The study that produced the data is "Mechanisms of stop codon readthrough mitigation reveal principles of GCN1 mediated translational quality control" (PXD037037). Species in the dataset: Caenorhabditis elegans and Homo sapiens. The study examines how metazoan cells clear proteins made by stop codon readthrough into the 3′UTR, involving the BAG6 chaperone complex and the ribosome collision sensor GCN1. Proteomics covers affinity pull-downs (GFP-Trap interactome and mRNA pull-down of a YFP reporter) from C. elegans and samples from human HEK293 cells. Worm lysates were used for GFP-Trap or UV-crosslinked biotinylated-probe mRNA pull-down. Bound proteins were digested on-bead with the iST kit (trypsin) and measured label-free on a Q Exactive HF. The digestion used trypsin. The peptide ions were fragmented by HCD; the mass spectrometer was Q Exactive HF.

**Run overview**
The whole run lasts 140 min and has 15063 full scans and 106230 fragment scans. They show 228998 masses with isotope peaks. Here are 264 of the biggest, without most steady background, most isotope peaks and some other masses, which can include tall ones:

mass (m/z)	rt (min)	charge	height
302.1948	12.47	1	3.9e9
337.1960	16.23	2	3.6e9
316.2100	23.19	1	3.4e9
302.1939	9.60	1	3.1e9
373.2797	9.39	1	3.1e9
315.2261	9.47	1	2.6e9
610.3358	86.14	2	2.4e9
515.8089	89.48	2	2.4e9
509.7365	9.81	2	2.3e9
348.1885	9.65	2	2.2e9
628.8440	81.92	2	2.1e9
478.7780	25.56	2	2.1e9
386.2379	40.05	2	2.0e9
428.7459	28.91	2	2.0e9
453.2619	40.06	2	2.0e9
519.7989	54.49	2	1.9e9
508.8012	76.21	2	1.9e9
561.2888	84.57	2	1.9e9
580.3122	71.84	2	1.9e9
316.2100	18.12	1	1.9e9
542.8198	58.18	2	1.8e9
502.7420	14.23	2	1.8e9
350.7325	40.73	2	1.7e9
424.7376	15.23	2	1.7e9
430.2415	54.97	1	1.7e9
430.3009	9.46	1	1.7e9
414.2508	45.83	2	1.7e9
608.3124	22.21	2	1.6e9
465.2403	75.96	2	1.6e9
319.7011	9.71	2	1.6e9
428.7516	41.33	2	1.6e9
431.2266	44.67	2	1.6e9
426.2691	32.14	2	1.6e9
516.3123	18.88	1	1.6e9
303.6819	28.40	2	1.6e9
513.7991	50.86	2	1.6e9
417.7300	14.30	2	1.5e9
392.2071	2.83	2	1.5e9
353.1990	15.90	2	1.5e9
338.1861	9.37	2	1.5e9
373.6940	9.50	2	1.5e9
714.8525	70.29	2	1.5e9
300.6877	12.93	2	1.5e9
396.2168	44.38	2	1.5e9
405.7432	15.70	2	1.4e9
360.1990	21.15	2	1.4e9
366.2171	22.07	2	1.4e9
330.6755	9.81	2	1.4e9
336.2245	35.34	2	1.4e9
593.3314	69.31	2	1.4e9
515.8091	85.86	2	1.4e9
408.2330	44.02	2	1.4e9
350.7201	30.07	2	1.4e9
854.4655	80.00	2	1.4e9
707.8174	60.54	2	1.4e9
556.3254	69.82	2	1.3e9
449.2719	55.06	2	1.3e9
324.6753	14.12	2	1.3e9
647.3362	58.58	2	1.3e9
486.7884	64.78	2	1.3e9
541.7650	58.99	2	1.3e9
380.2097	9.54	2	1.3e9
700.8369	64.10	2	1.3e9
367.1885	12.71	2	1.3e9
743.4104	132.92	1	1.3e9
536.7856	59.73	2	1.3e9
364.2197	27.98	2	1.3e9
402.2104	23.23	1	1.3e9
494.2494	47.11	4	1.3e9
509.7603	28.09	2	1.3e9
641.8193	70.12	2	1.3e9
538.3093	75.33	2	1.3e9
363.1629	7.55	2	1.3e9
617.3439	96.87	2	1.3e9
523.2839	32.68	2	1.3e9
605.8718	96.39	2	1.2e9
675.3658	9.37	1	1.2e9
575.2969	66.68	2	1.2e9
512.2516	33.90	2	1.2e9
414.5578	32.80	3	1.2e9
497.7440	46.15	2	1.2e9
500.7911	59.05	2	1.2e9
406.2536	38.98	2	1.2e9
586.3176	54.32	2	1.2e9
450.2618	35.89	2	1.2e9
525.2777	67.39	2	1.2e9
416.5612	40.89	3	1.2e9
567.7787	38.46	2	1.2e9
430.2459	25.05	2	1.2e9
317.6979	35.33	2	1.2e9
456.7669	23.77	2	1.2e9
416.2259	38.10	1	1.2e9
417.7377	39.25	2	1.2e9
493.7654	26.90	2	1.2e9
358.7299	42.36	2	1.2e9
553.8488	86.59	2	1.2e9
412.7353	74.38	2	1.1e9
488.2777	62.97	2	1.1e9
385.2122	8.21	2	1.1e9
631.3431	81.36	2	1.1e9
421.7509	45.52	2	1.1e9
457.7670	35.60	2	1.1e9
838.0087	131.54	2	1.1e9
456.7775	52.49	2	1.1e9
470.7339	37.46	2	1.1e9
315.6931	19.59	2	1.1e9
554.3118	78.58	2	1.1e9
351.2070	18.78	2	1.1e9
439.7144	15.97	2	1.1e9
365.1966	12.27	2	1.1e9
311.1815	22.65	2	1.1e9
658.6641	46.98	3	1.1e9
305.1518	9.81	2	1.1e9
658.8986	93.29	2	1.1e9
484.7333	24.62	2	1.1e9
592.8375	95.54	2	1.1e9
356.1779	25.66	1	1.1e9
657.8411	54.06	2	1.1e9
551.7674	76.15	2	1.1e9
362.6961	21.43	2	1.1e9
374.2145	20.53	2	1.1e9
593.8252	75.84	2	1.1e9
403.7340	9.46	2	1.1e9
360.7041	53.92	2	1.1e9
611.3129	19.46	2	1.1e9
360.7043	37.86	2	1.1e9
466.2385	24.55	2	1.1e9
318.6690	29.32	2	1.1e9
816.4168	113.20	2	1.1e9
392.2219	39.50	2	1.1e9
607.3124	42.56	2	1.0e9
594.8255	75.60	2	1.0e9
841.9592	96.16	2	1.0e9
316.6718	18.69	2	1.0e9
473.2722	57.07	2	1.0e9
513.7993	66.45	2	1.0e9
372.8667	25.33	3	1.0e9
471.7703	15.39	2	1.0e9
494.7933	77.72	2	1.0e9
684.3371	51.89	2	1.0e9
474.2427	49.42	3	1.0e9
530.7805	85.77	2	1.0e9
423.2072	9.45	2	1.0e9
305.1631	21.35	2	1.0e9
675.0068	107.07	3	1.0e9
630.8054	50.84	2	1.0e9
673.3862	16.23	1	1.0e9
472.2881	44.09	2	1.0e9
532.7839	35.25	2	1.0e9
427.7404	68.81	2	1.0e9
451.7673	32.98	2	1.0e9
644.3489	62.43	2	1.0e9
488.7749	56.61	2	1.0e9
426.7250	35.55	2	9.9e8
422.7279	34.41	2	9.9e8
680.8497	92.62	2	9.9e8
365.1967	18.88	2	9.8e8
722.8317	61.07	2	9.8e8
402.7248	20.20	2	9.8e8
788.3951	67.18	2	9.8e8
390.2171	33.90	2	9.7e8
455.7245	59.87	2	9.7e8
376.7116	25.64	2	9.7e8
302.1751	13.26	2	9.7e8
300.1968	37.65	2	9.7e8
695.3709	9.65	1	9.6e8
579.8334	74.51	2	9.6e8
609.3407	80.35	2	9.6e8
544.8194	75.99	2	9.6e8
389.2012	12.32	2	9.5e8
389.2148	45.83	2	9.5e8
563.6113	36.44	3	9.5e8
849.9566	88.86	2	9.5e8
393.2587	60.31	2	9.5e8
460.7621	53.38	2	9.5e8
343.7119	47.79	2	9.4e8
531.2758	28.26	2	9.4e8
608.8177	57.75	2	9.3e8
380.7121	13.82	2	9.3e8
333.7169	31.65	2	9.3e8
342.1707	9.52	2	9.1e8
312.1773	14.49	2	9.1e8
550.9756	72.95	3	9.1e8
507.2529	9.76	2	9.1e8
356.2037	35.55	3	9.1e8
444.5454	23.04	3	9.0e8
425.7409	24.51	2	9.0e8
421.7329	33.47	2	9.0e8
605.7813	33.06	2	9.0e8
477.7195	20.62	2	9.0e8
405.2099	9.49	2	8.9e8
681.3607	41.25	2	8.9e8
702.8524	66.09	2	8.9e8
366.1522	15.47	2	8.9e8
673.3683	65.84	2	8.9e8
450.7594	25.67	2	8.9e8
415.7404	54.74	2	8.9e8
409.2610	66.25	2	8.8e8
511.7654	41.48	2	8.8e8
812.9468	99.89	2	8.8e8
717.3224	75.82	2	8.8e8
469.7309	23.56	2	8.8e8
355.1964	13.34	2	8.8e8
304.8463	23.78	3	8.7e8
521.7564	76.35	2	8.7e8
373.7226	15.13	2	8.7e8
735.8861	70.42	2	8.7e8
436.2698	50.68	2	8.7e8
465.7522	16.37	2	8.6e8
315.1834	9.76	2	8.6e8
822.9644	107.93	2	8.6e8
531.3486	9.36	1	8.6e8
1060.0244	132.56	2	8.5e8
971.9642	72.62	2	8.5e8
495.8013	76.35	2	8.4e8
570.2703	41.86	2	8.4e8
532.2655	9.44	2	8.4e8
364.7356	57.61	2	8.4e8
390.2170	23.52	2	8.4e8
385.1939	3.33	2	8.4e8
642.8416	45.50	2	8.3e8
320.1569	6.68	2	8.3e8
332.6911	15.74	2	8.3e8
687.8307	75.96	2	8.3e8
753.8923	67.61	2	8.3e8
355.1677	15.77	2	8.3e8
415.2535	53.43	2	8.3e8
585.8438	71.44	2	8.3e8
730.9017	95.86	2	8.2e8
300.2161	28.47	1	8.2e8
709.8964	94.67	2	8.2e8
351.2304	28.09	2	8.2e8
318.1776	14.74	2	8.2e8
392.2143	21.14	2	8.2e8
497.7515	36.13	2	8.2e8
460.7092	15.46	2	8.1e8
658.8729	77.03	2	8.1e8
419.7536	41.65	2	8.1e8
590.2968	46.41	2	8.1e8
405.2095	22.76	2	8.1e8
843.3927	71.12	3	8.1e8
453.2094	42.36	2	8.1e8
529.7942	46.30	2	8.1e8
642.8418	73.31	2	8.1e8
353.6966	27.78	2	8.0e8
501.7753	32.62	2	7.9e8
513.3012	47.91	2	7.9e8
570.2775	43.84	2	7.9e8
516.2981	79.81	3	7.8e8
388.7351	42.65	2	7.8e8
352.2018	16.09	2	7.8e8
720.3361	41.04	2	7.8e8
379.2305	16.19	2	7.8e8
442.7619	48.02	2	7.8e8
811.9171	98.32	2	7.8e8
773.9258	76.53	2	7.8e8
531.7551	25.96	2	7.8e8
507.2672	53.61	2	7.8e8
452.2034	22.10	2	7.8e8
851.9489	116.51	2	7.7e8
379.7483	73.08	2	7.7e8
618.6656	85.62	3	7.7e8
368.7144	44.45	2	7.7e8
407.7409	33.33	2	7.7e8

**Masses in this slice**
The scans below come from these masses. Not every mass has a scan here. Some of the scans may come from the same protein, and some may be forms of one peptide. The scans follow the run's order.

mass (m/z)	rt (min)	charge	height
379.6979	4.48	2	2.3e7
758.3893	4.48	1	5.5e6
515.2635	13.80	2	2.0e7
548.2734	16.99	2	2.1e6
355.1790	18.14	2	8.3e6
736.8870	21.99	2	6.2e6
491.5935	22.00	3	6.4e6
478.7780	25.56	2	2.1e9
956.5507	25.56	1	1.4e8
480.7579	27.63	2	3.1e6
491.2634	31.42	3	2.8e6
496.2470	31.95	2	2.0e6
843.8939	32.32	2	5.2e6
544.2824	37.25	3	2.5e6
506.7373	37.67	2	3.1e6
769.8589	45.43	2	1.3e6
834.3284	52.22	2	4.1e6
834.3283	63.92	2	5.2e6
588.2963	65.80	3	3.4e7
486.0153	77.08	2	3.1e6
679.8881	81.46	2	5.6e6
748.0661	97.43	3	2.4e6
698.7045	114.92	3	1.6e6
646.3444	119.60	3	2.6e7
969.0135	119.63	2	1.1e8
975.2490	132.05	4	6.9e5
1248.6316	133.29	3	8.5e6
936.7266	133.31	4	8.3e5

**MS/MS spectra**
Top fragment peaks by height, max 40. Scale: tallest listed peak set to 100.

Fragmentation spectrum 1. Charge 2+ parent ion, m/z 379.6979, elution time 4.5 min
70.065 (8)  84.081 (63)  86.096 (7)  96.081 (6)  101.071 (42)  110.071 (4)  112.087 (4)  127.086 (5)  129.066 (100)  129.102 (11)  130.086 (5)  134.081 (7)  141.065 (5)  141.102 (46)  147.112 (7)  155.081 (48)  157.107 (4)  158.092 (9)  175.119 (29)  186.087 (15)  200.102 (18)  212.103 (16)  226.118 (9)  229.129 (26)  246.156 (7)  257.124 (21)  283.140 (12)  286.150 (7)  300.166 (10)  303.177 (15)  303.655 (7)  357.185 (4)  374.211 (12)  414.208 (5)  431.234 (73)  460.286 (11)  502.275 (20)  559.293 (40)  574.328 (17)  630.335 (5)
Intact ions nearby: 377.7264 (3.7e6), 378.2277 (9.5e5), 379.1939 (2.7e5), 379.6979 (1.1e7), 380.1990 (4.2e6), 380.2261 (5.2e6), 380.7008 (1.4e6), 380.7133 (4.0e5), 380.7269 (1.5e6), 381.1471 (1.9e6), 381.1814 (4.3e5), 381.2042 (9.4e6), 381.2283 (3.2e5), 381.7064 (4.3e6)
Top hit: AGAGAGAGAR (0.99)
Source protein: Mitochondrial carrier homolog 1 (MTCH1, Q9NZJ7, Homo sapiens) (or a close relative)
Ion assignments:
- 175.119: y1 +R
- 246.156: y2 +A
- 303.177: y3 +G
- 374.211: y4 +A
- 431.234: y5 +G
- 502.275: y6 +A
- 559.293: y7 +G
- 630.335: y8 +A
- 129.066: b2 +AG
- 200.102: b3 +A
- 257.124: b4 +G
- 157.107: y1-H2O
- 158.092: y1-NH3
- 229.129: y2-NH3
- 286.150: y3-NH3
- 357.185: y4-NH3
- 414.208: y5-NH3
- 101.071: a2
- 186.087: internal GAG
- 112.087: immonium R-NH3

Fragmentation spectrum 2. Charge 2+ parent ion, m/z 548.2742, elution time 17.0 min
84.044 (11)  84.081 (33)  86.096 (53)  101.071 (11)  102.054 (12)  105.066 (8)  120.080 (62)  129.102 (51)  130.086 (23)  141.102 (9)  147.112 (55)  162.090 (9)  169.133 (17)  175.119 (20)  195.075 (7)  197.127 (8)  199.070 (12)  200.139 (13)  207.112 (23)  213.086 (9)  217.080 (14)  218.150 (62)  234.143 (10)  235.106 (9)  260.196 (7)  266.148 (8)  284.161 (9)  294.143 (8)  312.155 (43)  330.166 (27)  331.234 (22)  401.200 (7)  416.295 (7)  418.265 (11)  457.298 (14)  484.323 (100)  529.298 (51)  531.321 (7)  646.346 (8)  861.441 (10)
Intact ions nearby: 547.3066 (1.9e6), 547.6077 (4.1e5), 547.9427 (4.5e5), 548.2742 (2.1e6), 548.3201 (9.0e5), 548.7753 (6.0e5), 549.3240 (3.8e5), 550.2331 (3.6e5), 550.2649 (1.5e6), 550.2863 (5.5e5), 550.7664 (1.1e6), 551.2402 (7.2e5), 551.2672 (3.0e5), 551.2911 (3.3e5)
Top hit: FSSQDDRLK (0.99)
Source protein: Arginine/serine-rich protein PNISR (PNISR, Q8TF01, Homo sapiens)
Ion assignments:
- 147.112: y1 +K
- 260.196: y2 +L
- 416.295: y3 +R
- 531.321: y4 +D
- 646.346: y5 +D
- 861.441: y7 +SQ
- 235.106: b2 +FS
- 129.102: y1-H2O
- 130.086: y1-NH3
- 207.112: a2
- 294.143: a3
- 84.044: immonium Q-NH3
- 84.081: immonium K-NH3
- 86.096: immonium L/I
- 101.071: immonium Q
- 120.080: immonium F

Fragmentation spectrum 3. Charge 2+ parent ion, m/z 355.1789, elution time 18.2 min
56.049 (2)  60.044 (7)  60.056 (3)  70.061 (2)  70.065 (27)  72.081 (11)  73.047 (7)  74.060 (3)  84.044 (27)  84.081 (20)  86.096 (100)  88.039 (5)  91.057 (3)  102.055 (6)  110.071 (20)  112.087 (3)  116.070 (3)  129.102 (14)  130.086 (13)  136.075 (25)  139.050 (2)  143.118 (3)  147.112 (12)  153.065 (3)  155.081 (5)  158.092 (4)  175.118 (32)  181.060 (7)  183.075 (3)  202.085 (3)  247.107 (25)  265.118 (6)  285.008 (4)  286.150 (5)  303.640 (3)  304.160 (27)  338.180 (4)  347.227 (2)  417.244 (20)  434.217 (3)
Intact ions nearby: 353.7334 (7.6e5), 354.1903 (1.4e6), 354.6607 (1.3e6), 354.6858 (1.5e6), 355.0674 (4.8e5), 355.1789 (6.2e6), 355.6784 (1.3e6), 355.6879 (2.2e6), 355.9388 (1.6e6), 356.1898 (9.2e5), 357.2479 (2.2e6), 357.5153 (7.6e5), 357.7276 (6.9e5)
Top hit: none found

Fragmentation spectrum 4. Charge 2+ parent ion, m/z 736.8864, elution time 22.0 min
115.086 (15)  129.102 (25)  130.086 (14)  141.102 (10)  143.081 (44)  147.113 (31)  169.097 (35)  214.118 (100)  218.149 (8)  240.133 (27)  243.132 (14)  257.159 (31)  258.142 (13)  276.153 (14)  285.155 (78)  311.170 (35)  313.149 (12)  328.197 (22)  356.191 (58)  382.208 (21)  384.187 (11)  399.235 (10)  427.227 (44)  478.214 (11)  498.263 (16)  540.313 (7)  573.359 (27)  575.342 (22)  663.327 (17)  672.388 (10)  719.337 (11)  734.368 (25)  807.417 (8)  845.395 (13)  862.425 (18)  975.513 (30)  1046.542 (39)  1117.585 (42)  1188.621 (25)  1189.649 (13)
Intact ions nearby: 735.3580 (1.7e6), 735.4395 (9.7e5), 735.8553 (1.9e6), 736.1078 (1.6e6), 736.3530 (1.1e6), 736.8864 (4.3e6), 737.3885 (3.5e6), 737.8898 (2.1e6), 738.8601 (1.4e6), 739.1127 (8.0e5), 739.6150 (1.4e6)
Top hit: AAAAAAALQAK(+57.02)SDEK (0.90)
Source protein: Large ribosomal subunit protein uL4 (RPL4, P36578, Homo sapiens)
Ion assignments:
- 147.113: y1 +K
- 276.153: y2 +E
- 478.214: y4 +SD
- 663.327: y5 +K(+57.02)
- 734.368: y6 +A
- 862.425: y7 +Q
- 975.513: y8 +L
- 1046.542: y9 +A
- 1117.585: y10 +A
- 1188.621: y11 +A
- 143.081: b2 +AA
- 214.118: b3 +A
- 285.155: b4 +A
- 356.191: b5 +A
- 427.227: b6 +A
- 498.263: b7 +A
- 129.102: y1-H2O
- 130.086: y1-NH3
- 258.142: y2-H2O
- 845.395: y7-NH3
- 115.086: a2
- 257.159: a4
- 328.197: a5
- 399.235: a6

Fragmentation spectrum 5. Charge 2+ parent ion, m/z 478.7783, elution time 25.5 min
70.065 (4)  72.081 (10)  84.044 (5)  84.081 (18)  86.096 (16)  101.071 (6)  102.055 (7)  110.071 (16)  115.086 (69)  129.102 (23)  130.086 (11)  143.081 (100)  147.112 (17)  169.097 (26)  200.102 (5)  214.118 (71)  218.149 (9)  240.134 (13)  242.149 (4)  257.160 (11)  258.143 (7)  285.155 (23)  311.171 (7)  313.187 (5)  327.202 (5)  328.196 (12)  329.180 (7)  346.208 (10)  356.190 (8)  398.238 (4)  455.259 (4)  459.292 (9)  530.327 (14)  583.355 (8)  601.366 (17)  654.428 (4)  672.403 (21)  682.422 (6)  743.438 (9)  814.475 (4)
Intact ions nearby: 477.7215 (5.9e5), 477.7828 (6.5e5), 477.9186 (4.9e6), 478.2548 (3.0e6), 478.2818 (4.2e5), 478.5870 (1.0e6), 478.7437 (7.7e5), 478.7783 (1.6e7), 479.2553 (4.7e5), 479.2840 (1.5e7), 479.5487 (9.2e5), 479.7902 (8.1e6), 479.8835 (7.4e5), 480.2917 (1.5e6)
Against scan 4, this peptide measures about 516.22 Da lighter. Shared peaks include scan 4's b2, b3, b4, b5 and y1. Shifted by that mass: that scan's y6 to 218.149 (y2 here), y7 to 346.208 (y3 here), y8 to 459.292 (y4 here), y9 to 530.327 (y5 here), y10 to 601.366 (y6 here).
Top hit: AAAAAAALQAK (0.99)
Source protein: Large ribosomal subunit protein uL4 (RPL4, P36578, Homo sapiens)
Ion assignments:
- 147.112: y1 +K
- 218.149: y2 +A
- 346.208: y3 +Q
- 459.292: y4 +L
- 530.327: y5 +A
- 601.366: y6 +A
- 672.403: y7 +A
- 743.438: y8 +A
- 814.475: y9 +A
- 143.081: b2 +AA
- 214.118: b3 +A
- 285.155: b4 +A
- 356.190: b5 +A
- 129.102: y1-H2O
- 130.086: y1-NH3
- 328.196: y3-H2O
- 329.180: y3-NH3
- 115.086: a2
- 257.160: a4
- 200.102: internal QA
- 242.149: internal LQ
- 313.187: internal ALQ
- 327.202: internal AAAL
- 84.044: immonium Q-NH3
- 84.081: immonium K-NH3
- 86.096: immonium L/I
- 101.071: immonium Q

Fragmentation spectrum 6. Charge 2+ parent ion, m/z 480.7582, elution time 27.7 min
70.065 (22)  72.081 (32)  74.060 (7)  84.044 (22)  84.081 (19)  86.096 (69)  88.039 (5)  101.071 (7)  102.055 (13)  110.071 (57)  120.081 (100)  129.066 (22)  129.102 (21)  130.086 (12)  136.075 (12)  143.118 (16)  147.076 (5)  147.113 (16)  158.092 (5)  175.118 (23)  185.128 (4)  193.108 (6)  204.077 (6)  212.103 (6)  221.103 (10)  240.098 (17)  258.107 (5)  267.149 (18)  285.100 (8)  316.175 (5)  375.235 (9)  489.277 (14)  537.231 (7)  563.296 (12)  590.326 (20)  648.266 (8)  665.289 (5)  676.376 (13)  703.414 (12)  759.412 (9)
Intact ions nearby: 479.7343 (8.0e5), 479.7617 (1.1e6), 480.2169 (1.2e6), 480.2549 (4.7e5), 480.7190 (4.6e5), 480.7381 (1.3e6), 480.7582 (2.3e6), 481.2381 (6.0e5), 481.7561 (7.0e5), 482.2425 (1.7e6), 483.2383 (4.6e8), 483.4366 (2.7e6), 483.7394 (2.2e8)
Top hit: EQLTNSIR (0.99)
Source protein: Afadin- and alpha-actinin-binding protein (SSX2IP, Q9Y2D8, Homo sapiens)
Ion assignments:
- 175.118: y1 +R
- 375.235: y3 +SI
- 489.277: y4 +N
- 590.326: y5 +T
- 703.414: y6 +L
- 258.107: b2 +EQ
- 158.092: y1-NH3
- 240.098: b2-H2O
- 102.055: a1
- 74.060: immonium T
- 84.044: immonium E-H2O
- 86.096: immonium L/I
- 101.071: immonium Q

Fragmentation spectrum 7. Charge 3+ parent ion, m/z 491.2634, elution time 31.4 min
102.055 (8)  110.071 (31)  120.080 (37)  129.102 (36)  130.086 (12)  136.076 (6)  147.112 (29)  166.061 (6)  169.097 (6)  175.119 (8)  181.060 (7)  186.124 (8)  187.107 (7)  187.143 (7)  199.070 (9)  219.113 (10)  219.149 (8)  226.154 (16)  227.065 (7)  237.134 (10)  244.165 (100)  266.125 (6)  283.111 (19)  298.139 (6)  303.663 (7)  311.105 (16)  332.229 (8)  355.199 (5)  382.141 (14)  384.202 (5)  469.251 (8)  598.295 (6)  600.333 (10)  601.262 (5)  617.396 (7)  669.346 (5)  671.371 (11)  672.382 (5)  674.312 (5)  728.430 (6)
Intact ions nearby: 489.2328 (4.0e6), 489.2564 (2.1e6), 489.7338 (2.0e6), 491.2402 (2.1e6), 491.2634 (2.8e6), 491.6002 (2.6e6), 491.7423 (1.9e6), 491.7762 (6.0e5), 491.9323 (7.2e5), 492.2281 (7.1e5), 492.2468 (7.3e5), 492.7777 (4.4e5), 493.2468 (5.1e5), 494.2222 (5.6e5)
Top hit: RTPNETTSVLEPK (0.99)
Source protein: Arginine/serine-rich protein PNISR (PNISR, Q8TF01, Homo sapiens)
Ion assignments:
- 147.112: y1 +K
- 244.165: y2 +P
- 187.107: y3^2 +E
- 469.251: b4
- 598.295: b5 +E
- 129.102: y1-H2O
- 130.086: y1-NH3
- 226.154: y2-H2O
- 355.199: y3-H2O
- 102.055: immonium E

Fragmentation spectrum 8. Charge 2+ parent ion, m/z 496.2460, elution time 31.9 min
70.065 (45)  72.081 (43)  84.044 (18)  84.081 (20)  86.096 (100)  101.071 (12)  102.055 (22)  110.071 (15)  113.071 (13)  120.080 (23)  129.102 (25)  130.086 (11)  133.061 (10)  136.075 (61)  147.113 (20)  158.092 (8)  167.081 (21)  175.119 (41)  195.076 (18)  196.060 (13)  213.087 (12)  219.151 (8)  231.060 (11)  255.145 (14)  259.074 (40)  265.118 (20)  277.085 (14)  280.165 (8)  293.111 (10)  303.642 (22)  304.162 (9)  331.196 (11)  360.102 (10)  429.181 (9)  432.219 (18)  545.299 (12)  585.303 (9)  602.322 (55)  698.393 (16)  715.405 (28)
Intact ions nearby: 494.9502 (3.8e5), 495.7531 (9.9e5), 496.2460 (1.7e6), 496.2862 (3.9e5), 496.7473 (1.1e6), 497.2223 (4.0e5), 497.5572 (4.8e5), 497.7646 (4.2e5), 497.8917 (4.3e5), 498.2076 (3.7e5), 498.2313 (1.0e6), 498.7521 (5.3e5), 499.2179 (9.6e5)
Top hit: EM(+15.99)IGLQER (0.99)
Source protein: Afadin- and alpha-actinin-binding protein (SSX2IP, Q9Y2D8, Homo sapiens)
Ion assignments:
- 175.119: y1 +R
- 304.162: y2 +E
- 432.219: y3 +Q
- 545.299: y4 +L
- 602.322: y5 +G
- 715.405: y6 +I
- 277.085: b2 +EM(+15.99)
- 158.092: y1-NH3
- 585.303: y5-NH3
- 698.393: y6-NH3
- 213.087: b2-CH4SO
- 259.074: b2-H2O
- 429.181: b4-H2O
- 102.055: a1
- 84.044: immonium E-H2O
- 86.096: immonium L/I
- 101.071: immonium Q

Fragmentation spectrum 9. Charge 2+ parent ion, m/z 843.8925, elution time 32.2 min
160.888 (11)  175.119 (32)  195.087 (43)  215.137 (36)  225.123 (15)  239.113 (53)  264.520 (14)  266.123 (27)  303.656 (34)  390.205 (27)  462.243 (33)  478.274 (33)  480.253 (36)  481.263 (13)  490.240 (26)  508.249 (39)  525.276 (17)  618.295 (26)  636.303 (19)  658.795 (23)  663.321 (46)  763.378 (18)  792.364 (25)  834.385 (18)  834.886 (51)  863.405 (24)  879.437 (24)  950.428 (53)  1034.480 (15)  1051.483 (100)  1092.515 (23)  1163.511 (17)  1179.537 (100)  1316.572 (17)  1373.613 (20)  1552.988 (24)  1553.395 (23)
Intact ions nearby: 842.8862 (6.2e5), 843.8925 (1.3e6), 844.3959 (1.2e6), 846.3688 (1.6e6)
Top hit: ELAGHQTSAESWGTGR (0.99)
Source protein: Large ribosomal subunit protein uL4 (RPL4, P36578, Homo sapiens)
Ion assignments:
- 175.119: y1 +R
- 390.205: y4 +GTG
- 663.321: y6 +SW
- 792.364: y7 +E
- 863.405: y8 +A
- 950.428: y9 +S
- 1051.483: y10 +T
- 1179.537: y11 +Q
- 1316.572: y12 +H
- 658.795: y12^2
- 1373.613: y13 +G
- 508.249: b5
- 636.303: b6 +Q
- 225.123: b2-H2O
- 490.240: b5-H2O
- 618.295: b6-H2O
- 215.137: a2
- 480.253: a5
- 834.886: precursor-H2O^2
- 195.087: internal GH
- 266.123: internal HQ

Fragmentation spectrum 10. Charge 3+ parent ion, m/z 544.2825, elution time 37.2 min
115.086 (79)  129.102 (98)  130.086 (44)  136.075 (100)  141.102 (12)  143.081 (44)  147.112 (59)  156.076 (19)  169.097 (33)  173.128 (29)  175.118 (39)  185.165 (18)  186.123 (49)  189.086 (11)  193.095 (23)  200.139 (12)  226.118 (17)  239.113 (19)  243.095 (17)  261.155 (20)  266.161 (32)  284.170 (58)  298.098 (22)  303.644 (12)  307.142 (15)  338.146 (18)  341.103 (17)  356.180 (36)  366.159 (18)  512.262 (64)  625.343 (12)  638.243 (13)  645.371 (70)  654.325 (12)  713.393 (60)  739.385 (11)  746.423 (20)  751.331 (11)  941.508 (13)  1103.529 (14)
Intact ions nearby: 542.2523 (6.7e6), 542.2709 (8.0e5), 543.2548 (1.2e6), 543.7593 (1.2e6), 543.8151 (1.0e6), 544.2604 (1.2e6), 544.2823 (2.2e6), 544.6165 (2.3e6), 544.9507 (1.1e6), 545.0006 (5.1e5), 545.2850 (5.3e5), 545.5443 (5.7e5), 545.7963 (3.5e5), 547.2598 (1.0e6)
Top hit: AASLK(+57.02)SNYNLPMHK (0.70); else something else (0.30)
Source protein: Large ribosomal subunit protein uL4 (RPL4, P36578, Homo sapiens), if the peptide is right
Ion assignments:
- 147.112: y1 +K
- 284.170: y2 +H
- 512.262: y4 +PM
- 625.343: y5 +L
- 739.385: y6 +N
- 1103.529: y9 +SNY
- 143.081: b2 +AA
- 129.102: y1-H2O
- 130.086: y1-NH3
- 266.161: y2-H2O
- 115.086: a2
- 366.159: internal PMH
- 136.075: immonium Y

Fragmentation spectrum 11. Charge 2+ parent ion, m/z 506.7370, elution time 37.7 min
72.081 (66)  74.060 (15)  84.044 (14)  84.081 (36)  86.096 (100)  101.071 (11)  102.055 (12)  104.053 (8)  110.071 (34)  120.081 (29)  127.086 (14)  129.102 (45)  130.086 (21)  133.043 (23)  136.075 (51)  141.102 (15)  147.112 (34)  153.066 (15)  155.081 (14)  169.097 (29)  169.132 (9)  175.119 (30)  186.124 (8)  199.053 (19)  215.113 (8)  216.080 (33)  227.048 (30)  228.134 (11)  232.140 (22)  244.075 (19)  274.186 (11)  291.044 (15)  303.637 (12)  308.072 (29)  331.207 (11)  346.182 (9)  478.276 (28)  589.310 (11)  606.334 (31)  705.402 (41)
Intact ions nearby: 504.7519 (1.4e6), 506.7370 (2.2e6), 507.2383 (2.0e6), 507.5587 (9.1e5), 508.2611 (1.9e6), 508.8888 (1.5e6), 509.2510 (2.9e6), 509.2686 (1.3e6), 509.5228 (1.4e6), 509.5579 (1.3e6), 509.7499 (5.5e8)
Top hit: C(+57.02)M(+15.99)VQFVGR (0.99)
Source protein: Mitochondrial carrier homolog 1 (MTCH1, Q9NZJ7, Homo sapiens)
Ion assignments:
- 175.119: y1 +R
- 232.140: y2 +G
- 331.207: y3 +V
- 478.276: y4 +F
- 606.334: y5 +Q
- 705.402: y6 +V
- 308.072: b2 +C(+57.02)M(+15.99)
- 215.113: y2-NH3
- 589.310: y5-NH3
- 244.075: b2-CH4SO
- 133.043: a1
- 72.081: immonium V
- 84.044: immonium Q-NH3
- 101.071: immonium Q
- 104.053: immonium M
- 120.081: immonium F

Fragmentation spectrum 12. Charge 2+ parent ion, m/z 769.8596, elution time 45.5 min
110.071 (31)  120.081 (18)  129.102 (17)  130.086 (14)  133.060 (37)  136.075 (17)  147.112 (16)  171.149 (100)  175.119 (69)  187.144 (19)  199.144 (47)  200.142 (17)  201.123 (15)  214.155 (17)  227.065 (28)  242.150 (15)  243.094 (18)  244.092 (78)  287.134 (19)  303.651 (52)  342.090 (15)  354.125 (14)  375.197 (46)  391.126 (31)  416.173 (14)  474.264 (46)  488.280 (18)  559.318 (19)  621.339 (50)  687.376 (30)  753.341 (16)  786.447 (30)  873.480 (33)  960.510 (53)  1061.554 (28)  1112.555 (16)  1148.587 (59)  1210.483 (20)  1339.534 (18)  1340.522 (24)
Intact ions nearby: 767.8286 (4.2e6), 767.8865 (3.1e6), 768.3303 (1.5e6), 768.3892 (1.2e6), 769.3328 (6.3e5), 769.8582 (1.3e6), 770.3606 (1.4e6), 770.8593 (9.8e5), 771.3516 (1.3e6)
Top hit: DQM(+15.99)STSSVQALAER (0.99)
Source protein: Syntaxin-6 (STX6, O43752, Homo sapiens)
Ion assignments:
- 175.119: y1 +R
- 375.197: y3 +AE
- 488.280: y4 +L
- 559.318: y5 +A
- 687.376: y6 +Q
- 786.447: y7 +V
- 873.480: y8 +S
- 960.510: y9 +S
- 1061.554: y10 +T
- 1148.587: y11 +S
- 244.092: b2 +DQ
- 391.126: b3 +M(+15.99)
- 287.134: y2-NH3
- 227.065: b2-NH3

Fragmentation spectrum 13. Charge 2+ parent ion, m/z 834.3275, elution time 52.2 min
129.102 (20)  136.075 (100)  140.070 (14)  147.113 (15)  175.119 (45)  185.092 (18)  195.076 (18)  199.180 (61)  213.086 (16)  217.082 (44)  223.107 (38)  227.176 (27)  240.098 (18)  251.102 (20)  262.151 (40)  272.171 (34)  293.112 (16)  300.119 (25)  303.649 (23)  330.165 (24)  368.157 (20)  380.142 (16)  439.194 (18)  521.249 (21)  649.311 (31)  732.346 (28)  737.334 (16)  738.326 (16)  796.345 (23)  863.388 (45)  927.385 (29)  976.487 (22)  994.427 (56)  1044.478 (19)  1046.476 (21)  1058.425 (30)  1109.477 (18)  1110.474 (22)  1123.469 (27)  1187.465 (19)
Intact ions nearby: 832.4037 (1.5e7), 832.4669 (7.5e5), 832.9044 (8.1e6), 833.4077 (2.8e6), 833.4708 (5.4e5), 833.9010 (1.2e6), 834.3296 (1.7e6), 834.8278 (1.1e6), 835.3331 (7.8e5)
Top hit: ETSYEMMM(+15.99)QC(+57.02)VSR (0.95)
Source protein: Mitochondrial carrier homolog 1 (MTCH1, Q9NZJ7, Homo sapiens)
Ion assignments:
- 175.119: y1 +R
- 262.151: y2 +S
- 521.249: y4 +C(+57.02)V
- 649.311: y5 +Q
- 796.345: y6 +M(+15.99)
- 927.385: y7 +M
- 1058.425: y8 +M
- 1187.465: y9 +E
- 732.346: y6-CH4SO
- 863.388: y7-CH4SO
- 994.427: y8-CH4SO
- 1123.469: y9-CH4SO
- 213.086: b2-H2O
- 300.119: b3-H2O
- 380.142: internal SYE
- 136.075: immonium Y

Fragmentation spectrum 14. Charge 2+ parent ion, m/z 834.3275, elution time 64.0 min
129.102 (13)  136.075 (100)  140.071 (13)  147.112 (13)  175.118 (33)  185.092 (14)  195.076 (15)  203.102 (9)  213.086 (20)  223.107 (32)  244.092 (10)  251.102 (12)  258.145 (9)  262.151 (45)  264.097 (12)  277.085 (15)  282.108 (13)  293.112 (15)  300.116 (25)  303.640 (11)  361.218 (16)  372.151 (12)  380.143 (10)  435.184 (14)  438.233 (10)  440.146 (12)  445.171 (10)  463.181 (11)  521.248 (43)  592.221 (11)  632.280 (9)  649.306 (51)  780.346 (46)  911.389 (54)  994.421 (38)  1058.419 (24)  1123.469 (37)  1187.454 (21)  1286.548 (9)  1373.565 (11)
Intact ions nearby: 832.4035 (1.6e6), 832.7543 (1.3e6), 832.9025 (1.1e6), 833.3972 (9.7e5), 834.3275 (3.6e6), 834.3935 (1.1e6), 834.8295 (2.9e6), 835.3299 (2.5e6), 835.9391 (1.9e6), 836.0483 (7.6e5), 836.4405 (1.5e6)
The same precursor as scan 13, but 12 min later. A modification may sit on another residue here, which would move the fragments between the two sites. The peaks in common include scan 13's y1, y2, y4, y5, y8 and y9.
Top hit: ETSYEM(+15.99)MMQC(+57.02)VSR (0.99)
Source protein: Mitochondrial carrier homolog 1 (MTCH1, Q9NZJ7, Homo sapiens)
Ion assignments:
- 175.118: y1 +R
- 262.151: y2 +S
- 361.218: y3 +V
- 521.248: y4 +C(+57.02)
- 649.306: y5 +Q
- 780.346: y6 +M
- 911.389: y7 +M
- 1058.419: y8 +M(+15.99)
- 1187.454: y9 +E
- 632.280: y5-NH3
- 994.421: y8-CH4SO
- 1123.469: y9-CH4SO
- 1373.565: y11-CH4SO
- 213.086: b2-H2O
- 300.116: b3-H2O
- 463.181: b4-H2O
- 592.221: b5-H2O
- 203.102: a2
- 223.107: internal SY-CO
- 251.102: internal SY
- 277.085: internal EM(+15.99)
- 293.112: internal YE
- 380.143: internal SYE
- 440.146: internal YEM(+15.99)
- 136.075: immonium Y

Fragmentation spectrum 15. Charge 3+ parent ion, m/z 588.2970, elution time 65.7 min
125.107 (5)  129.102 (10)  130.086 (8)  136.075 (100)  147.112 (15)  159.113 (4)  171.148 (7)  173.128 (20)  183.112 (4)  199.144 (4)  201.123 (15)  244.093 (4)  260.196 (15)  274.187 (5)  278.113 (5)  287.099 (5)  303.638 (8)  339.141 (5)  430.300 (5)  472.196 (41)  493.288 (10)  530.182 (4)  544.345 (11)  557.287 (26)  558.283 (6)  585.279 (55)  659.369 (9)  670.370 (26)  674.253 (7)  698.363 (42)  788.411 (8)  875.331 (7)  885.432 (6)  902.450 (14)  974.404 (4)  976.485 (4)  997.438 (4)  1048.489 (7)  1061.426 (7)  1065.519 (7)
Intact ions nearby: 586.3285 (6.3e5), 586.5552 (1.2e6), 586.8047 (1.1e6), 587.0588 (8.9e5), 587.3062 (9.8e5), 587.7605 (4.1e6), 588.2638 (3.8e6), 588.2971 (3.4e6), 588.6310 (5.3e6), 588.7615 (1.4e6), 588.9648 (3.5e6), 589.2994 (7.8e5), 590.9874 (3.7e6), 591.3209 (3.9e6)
Top hit: unassigned

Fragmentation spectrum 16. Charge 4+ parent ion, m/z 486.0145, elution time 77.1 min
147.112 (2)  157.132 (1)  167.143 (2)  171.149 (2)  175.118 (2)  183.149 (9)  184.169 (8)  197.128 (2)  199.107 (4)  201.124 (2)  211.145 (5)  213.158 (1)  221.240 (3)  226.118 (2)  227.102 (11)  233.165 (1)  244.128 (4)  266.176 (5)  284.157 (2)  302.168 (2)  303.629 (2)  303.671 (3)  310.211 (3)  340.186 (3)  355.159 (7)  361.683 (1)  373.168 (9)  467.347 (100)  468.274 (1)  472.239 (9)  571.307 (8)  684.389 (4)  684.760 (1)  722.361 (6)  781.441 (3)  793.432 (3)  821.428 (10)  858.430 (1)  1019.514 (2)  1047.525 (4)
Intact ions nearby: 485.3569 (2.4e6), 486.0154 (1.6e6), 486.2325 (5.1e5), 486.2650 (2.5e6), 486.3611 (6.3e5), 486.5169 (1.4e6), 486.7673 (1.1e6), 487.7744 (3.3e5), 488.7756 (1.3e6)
Top hit: GHRIEEVPELPLVVED(-18.01)K (0.90)
Source protein: Large ribosomal subunit protein uL4 (RPL4, P36578, Homo sapiens)
Ion assignments:
- 147.112: y1 +K
- 244.128: y2 +D(-18.01)
- 373.168: y3 +E
- 472.239: y4 +V
- 571.307: y5 +V
- 684.389: y6 +L
- 781.441: y7 +P
- 722.361: b6
- 361.683: b6^2
- 821.428: b7 +V
- 1047.525: b9 +PE
- 226.118: y2-H2O
- 227.102: y2-NH3
- 355.159: y3-H2O
- 793.432: a7
- 310.211: internal PLV
- 340.186: internal PEL

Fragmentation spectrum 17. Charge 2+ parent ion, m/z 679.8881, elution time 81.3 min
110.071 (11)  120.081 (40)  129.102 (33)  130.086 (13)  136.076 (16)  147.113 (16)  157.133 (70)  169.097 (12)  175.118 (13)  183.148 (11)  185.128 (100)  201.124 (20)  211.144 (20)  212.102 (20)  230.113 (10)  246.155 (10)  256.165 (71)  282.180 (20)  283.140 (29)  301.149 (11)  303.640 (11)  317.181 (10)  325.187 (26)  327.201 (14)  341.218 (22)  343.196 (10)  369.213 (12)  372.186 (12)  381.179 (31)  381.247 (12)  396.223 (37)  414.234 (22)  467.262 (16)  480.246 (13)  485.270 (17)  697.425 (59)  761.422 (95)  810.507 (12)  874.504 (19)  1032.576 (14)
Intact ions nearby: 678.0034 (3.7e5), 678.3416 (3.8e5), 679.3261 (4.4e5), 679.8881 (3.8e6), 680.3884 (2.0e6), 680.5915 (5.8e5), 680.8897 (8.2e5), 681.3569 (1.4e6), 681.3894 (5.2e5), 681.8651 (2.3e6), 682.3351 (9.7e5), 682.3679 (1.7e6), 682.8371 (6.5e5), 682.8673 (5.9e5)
Top hit: ALAASALPALVM(+15.99)SK (0.99)
Source protein: Large ribosomal subunit protein uL4 (RPL4, P36578, Homo sapiens)
Ion assignments:
- 147.113: y1 +K
- 381.179: y3 +M(+15.99)S
- 480.246: y4 +V
- 761.422: y7 +PAL
- 874.504: y8 +L
- 1032.576: y10 +SA
- 185.128: b2 +AL
- 256.165: b3 +A
- 327.201: b4 +A
- 414.234: b5 +S
- 485.270: b6 +A
- 129.102: y1-H2O
- 130.086: y1-NH3
- 317.181: y3-CH4SO
- 697.425: y7-CH4SO
- 810.507: y8-CH4SO
- 396.223: b5-H2O
- 467.262: b6-H2O
- 157.133: a2
- 169.097: internal PA
- 183.148: internal LP-CO
- 211.144: internal LP
- 212.102: internal AAS-H2O
- 230.113: internal AAS
- 282.180: internal ALP
- 301.149: internal AASA
- 343.196: internal LAAS
- 369.213: internal SALP
- 381.247: internal PALV

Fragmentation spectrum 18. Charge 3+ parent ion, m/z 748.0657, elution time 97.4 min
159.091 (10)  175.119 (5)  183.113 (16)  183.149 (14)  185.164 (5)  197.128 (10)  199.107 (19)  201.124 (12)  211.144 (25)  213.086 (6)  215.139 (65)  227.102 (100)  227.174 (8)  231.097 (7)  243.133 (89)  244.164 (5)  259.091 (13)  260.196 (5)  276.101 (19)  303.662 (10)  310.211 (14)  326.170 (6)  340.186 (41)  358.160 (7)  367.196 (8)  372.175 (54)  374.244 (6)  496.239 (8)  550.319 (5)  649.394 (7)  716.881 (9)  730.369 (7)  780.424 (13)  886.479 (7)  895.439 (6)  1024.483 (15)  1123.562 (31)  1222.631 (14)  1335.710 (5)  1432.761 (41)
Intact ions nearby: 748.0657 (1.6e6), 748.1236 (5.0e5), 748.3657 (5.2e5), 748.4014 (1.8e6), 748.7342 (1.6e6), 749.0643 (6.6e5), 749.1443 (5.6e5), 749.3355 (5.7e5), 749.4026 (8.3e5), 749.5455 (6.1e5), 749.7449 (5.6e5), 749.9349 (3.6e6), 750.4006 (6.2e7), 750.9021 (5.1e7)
Top hit: IEEVPELPLVVEDK(+57.02)VEGYK (0.70); else something else (0.30)
Source protein: Large ribosomal subunit protein uL4 (RPL4, P36578, Homo sapiens), if the peptide is right
Ion assignments:
- 367.196: y3 +GYK
- 496.239: y4 +E
- 780.424: y6 +K(+57.02)V
- 895.439: y7 +D
- 1024.483: y8 +E
- 1123.562: y9 +V
- 1222.631: y10 +V
- 1335.710: y11 +L
- 1432.761: y12 +P
- 716.881: y12^2
- 886.479: y15^2 +PEL
- 243.133: b2 +IE
- 372.175: b3 +E
- 215.139: a2
- 183.149: internal LP-CO
- 197.128: internal VP
- 199.107: internal PE-CO
- 211.144: internal LP
- 227.102: internal PE
- 231.097: internal EE-CO
- 259.091: internal EE
- 310.211: internal PLV
- 326.170: internal EVP
- 340.186: internal PEL
- 358.160: internal EEV
- 550.319: internal PELPL
- 649.394: internal PELPLV

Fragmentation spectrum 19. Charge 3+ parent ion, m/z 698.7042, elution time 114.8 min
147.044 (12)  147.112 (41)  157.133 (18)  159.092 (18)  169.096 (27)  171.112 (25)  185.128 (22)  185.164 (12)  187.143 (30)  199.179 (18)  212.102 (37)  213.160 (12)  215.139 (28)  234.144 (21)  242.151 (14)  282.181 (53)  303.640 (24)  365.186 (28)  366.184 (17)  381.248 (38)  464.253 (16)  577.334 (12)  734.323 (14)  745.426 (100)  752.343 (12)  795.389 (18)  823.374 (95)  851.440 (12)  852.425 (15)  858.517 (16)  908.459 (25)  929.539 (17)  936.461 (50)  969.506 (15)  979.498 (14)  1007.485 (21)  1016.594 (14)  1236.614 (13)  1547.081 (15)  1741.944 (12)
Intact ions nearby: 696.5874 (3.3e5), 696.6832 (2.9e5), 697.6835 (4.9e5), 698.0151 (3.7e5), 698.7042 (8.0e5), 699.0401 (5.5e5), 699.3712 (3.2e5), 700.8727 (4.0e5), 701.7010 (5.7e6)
Top hit: not identified

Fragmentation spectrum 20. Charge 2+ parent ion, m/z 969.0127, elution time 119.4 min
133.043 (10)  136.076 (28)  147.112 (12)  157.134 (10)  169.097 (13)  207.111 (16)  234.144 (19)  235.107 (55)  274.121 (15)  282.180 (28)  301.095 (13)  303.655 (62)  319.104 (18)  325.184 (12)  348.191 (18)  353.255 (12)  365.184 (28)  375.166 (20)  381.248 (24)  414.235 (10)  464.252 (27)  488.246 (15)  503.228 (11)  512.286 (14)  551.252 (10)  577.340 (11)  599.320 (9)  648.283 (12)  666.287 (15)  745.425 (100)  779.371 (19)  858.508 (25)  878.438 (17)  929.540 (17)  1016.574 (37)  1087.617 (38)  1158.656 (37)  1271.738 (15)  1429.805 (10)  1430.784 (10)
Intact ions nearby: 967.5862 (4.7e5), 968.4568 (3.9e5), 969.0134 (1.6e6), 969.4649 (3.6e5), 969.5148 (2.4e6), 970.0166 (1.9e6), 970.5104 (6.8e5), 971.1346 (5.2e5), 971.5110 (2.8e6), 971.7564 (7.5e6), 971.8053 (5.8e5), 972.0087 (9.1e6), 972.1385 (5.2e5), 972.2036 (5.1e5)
Top hit: YAIC(+57.02)SALAASALPALVMSK (0.99)
Source protein: Large ribosomal subunit protein uL4 (RPL4, P36578, Homo sapiens)
Ion assignments:
- 147.112: y1 +K
- 234.144: y2 +S
- 365.184: y3 +M
- 464.252: y4 +V
- 577.340: y5 +L
- 745.425: y7 +PA
- 858.508: y8 +L
- 929.540: y9 +A
- 1016.574: y10 +S
- 1087.617: y11 +A
- 1158.656: y12 +A
- 1271.738: y13 +L
- 1429.805: y15 +SA
- 235.107: b2 +YA
- 348.191: b3 +I
- 666.287: b6 +C(+57.02)SA
- 779.371: b7 +L
- 648.283: b6-H2O
- 207.111: a2
- 169.097: internal PA
- 274.121: internal IC(+57.02)
- 282.180: internal ALP
- 301.095: internal C(+57.02)SA-H2O
- 319.104: internal C(+57.02)SA
- 381.248: internal PALV
- 512.286: internal PALVM
- 599.320: internal PALVMS
- 133.043: immonium C(cam)
- 136.076: immonium Y

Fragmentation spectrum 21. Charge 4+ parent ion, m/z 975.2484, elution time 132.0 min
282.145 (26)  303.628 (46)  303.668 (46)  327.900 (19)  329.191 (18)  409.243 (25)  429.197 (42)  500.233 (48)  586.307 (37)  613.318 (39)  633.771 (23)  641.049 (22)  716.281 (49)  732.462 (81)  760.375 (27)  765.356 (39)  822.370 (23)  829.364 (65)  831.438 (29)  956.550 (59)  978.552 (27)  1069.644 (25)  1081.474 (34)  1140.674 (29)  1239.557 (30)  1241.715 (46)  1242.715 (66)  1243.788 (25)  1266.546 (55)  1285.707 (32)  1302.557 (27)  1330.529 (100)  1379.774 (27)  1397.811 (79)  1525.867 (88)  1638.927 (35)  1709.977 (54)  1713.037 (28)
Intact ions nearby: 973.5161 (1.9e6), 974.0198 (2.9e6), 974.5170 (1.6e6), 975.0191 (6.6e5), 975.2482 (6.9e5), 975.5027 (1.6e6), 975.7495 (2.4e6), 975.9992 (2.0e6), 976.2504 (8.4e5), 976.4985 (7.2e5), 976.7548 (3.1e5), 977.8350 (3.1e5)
Top hit: RM(+15.99)D(-18.01)GGSGGLGSGDNAPTTEALFVALGAGVTALSHPLLYVK (0.30); else RM(+15.99)DGGS(-18.01)GGLGSGDNAPTTEALFVALGAGVTALSHPLLYVK (0.05); else something else (0.65)
Source protein: Mitochondrial carrier homolog 1 (MTCH1, Q9NZJ7, Homo sapiens), if the peptide is right
Ion assignments (first sequence):
- 409.243: y3 +YVK
- 732.462: y6 +PLL
- 956.550: y8 +SH
- 1069.644: y9 +L
- 1140.674: y10 +A
- 1241.715: y11 +T
- 1397.811: y13 +GV
- 1525.867: y15 +GA
- 1638.927: y16 +L
- 1709.977: y17 +A
- 978.552: y19^2 +FV
- 716.281: b8
- 829.364: b9 +L
- 1330.529: b15
- 765.356: b9-CH4SO
- 1266.546: b15-CH4SO
- 429.197: internal PTTE
- 500.233: internal PTTEA
- 613.318: internal PTTEAL
- 1242.715: y11 M+1

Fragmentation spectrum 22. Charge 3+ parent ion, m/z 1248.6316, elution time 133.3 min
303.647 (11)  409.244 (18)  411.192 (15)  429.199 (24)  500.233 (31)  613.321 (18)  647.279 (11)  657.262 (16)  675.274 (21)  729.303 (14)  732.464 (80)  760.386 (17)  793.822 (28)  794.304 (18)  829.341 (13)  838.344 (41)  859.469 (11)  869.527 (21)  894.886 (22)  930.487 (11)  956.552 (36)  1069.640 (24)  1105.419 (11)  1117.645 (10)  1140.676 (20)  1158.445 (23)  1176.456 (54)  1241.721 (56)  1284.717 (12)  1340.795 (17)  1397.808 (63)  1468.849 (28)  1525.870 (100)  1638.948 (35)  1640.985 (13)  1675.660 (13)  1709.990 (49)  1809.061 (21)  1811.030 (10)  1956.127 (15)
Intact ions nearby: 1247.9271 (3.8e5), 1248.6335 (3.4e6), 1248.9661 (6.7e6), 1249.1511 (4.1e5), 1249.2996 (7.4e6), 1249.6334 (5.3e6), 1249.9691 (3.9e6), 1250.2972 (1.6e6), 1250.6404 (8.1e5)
Top hit: MDGGSGGLGSGDNAPTTEALFVALGAGVTALSHPLLYVK (0.99)
Source protein: Mitochondrial carrier homolog 1 (MTCH1, Q9NZJ7, Homo sapiens)
Ion assignments:
- 409.244: y3 +YVK
- 732.464: y6 +PLL
- 869.527: y7 +H
- 956.552: y8 +S
- 1069.640: y9 +L
- 1140.676: y10 +A
- 1241.721: y11 +T
- 1340.795: y12 +V
- 1397.808: y13 +G
- 1468.849: y14 +A
- 1525.870: y15 +G
- 1638.948: y16 +L
- 1709.990: y17 +A
- 1809.061: y18 +V
- 1956.127: y19 +F
- 1284.717: y25^2
- 675.274: b8
- 1105.419: b13
- 1176.456: b14 +A
- 657.262: b8-H2O
- 1158.445: b14-H2O
- 647.279: a8
- 429.199: internal PTTE
- 500.233: internal PTTEA
- 613.321: internal PTTEAL

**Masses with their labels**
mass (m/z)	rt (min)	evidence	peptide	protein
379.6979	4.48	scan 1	AGAGAGAGAR	MTCH1 (or a close relative)
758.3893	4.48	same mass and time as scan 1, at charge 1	AGAGAGAGAR	MTCH1 (or a close relative)
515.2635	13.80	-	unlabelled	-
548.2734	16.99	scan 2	FSSQDDRLK	PNISR
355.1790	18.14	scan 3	unlabelled	-
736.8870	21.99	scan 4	AAAAAAALQAK(+57.02)SDEK	RPL4
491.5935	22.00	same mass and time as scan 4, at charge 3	AAAAAAALQAK(+57.02)SDEK	RPL4
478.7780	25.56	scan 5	AAAAAAALQAK	RPL4
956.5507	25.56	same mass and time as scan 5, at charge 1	AAAAAAALQAK	RPL4
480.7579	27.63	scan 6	EQLTNSIR	SSX2IP
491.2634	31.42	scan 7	RTPNETTSVLEPK	PNISR
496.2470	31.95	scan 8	EM(+15.99)IGLQER	SSX2IP
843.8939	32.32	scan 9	ELAGHQTSAESWGTGR	RPL4
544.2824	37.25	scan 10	AASLK(+57.02)SNYNLPMHK (uncertain)	RPL4, if the peptide is right
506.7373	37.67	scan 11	C(+57.02)M(+15.99)VQFVGR	MTCH1
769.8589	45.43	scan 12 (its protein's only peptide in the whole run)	DQM(+15.99)STSSVQALAER	STX6 (rests on one peptide)
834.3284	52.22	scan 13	ETSYEMMM(+15.99)QC(+57.02)VSR	MTCH1
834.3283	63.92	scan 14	ETSYEM(+15.99)MMQC(+57.02)VSR	MTCH1
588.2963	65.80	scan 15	unlabelled	-
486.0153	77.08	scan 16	GHRIEEVPELPLVVED(-18.01)K	RPL4
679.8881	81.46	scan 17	ALAASALPALVM(+15.99)SK	RPL4
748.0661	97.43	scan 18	IEEVPELPLVVEDK(+57.02)VEGYK (uncertain)	RPL4, if the peptide is right
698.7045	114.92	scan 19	unlabelled	-
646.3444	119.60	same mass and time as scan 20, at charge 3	YAIC(+57.02)SALAASALPALVMSK	RPL4
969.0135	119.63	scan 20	YAIC(+57.02)SALAASALPALVMSK	RPL4
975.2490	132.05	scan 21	RM(+15.99)D(-18.01)GGSGGLGSGDNAPTTEALFVALGAGVTALSHPLLYVK (only a guess)	MTCH1, if the peptide is right
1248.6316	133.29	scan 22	MDGGSGGLGSGDNAPTTEALFVALGAGVTALSHPLLYVK	MTCH1
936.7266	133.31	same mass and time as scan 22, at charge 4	MDGGSGGLGSGDNAPTTEALFVALGAGVTALSHPLLYVK	MTCH1

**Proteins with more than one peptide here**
- Scans 1, 11, 13, 14 and 22: 4 peptides of Mitochondrial carrier homolog 1 (MTCH1, Q9NZJ7, Homo sapiens). These scans cover residues 20-29, 65-103, 197-209 and 222-229 of its 389 residues. 1 of the peptides could also come from a close relative. Scan 21 may belong here too.
- Scans 2 and 7: 2 peptides of Arginine/serine-rich protein PNISR (PNISR, Q8TF01, Homo sapiens). These scans cover residues 484-496 and 704-712 of its 805 residues.
- Scans 4, 5, 9, 16, 17 and 20: 6 peptides of Large ribosomal subunit protein uL4 (RPL4, P36578, Homo sapiens). These scans cover residues 56-71, 122-157 and 354-368 of its 427 residues. Scans 10 and 18 may belong here too.
- Scans 6 and 8: 2 peptides of Afadin- and alpha-actinin-binding protein (SSX2IP, Q9Y2D8, Homo sapiens). These scans cover residues 151-158 and 336-343 of its 614 residues.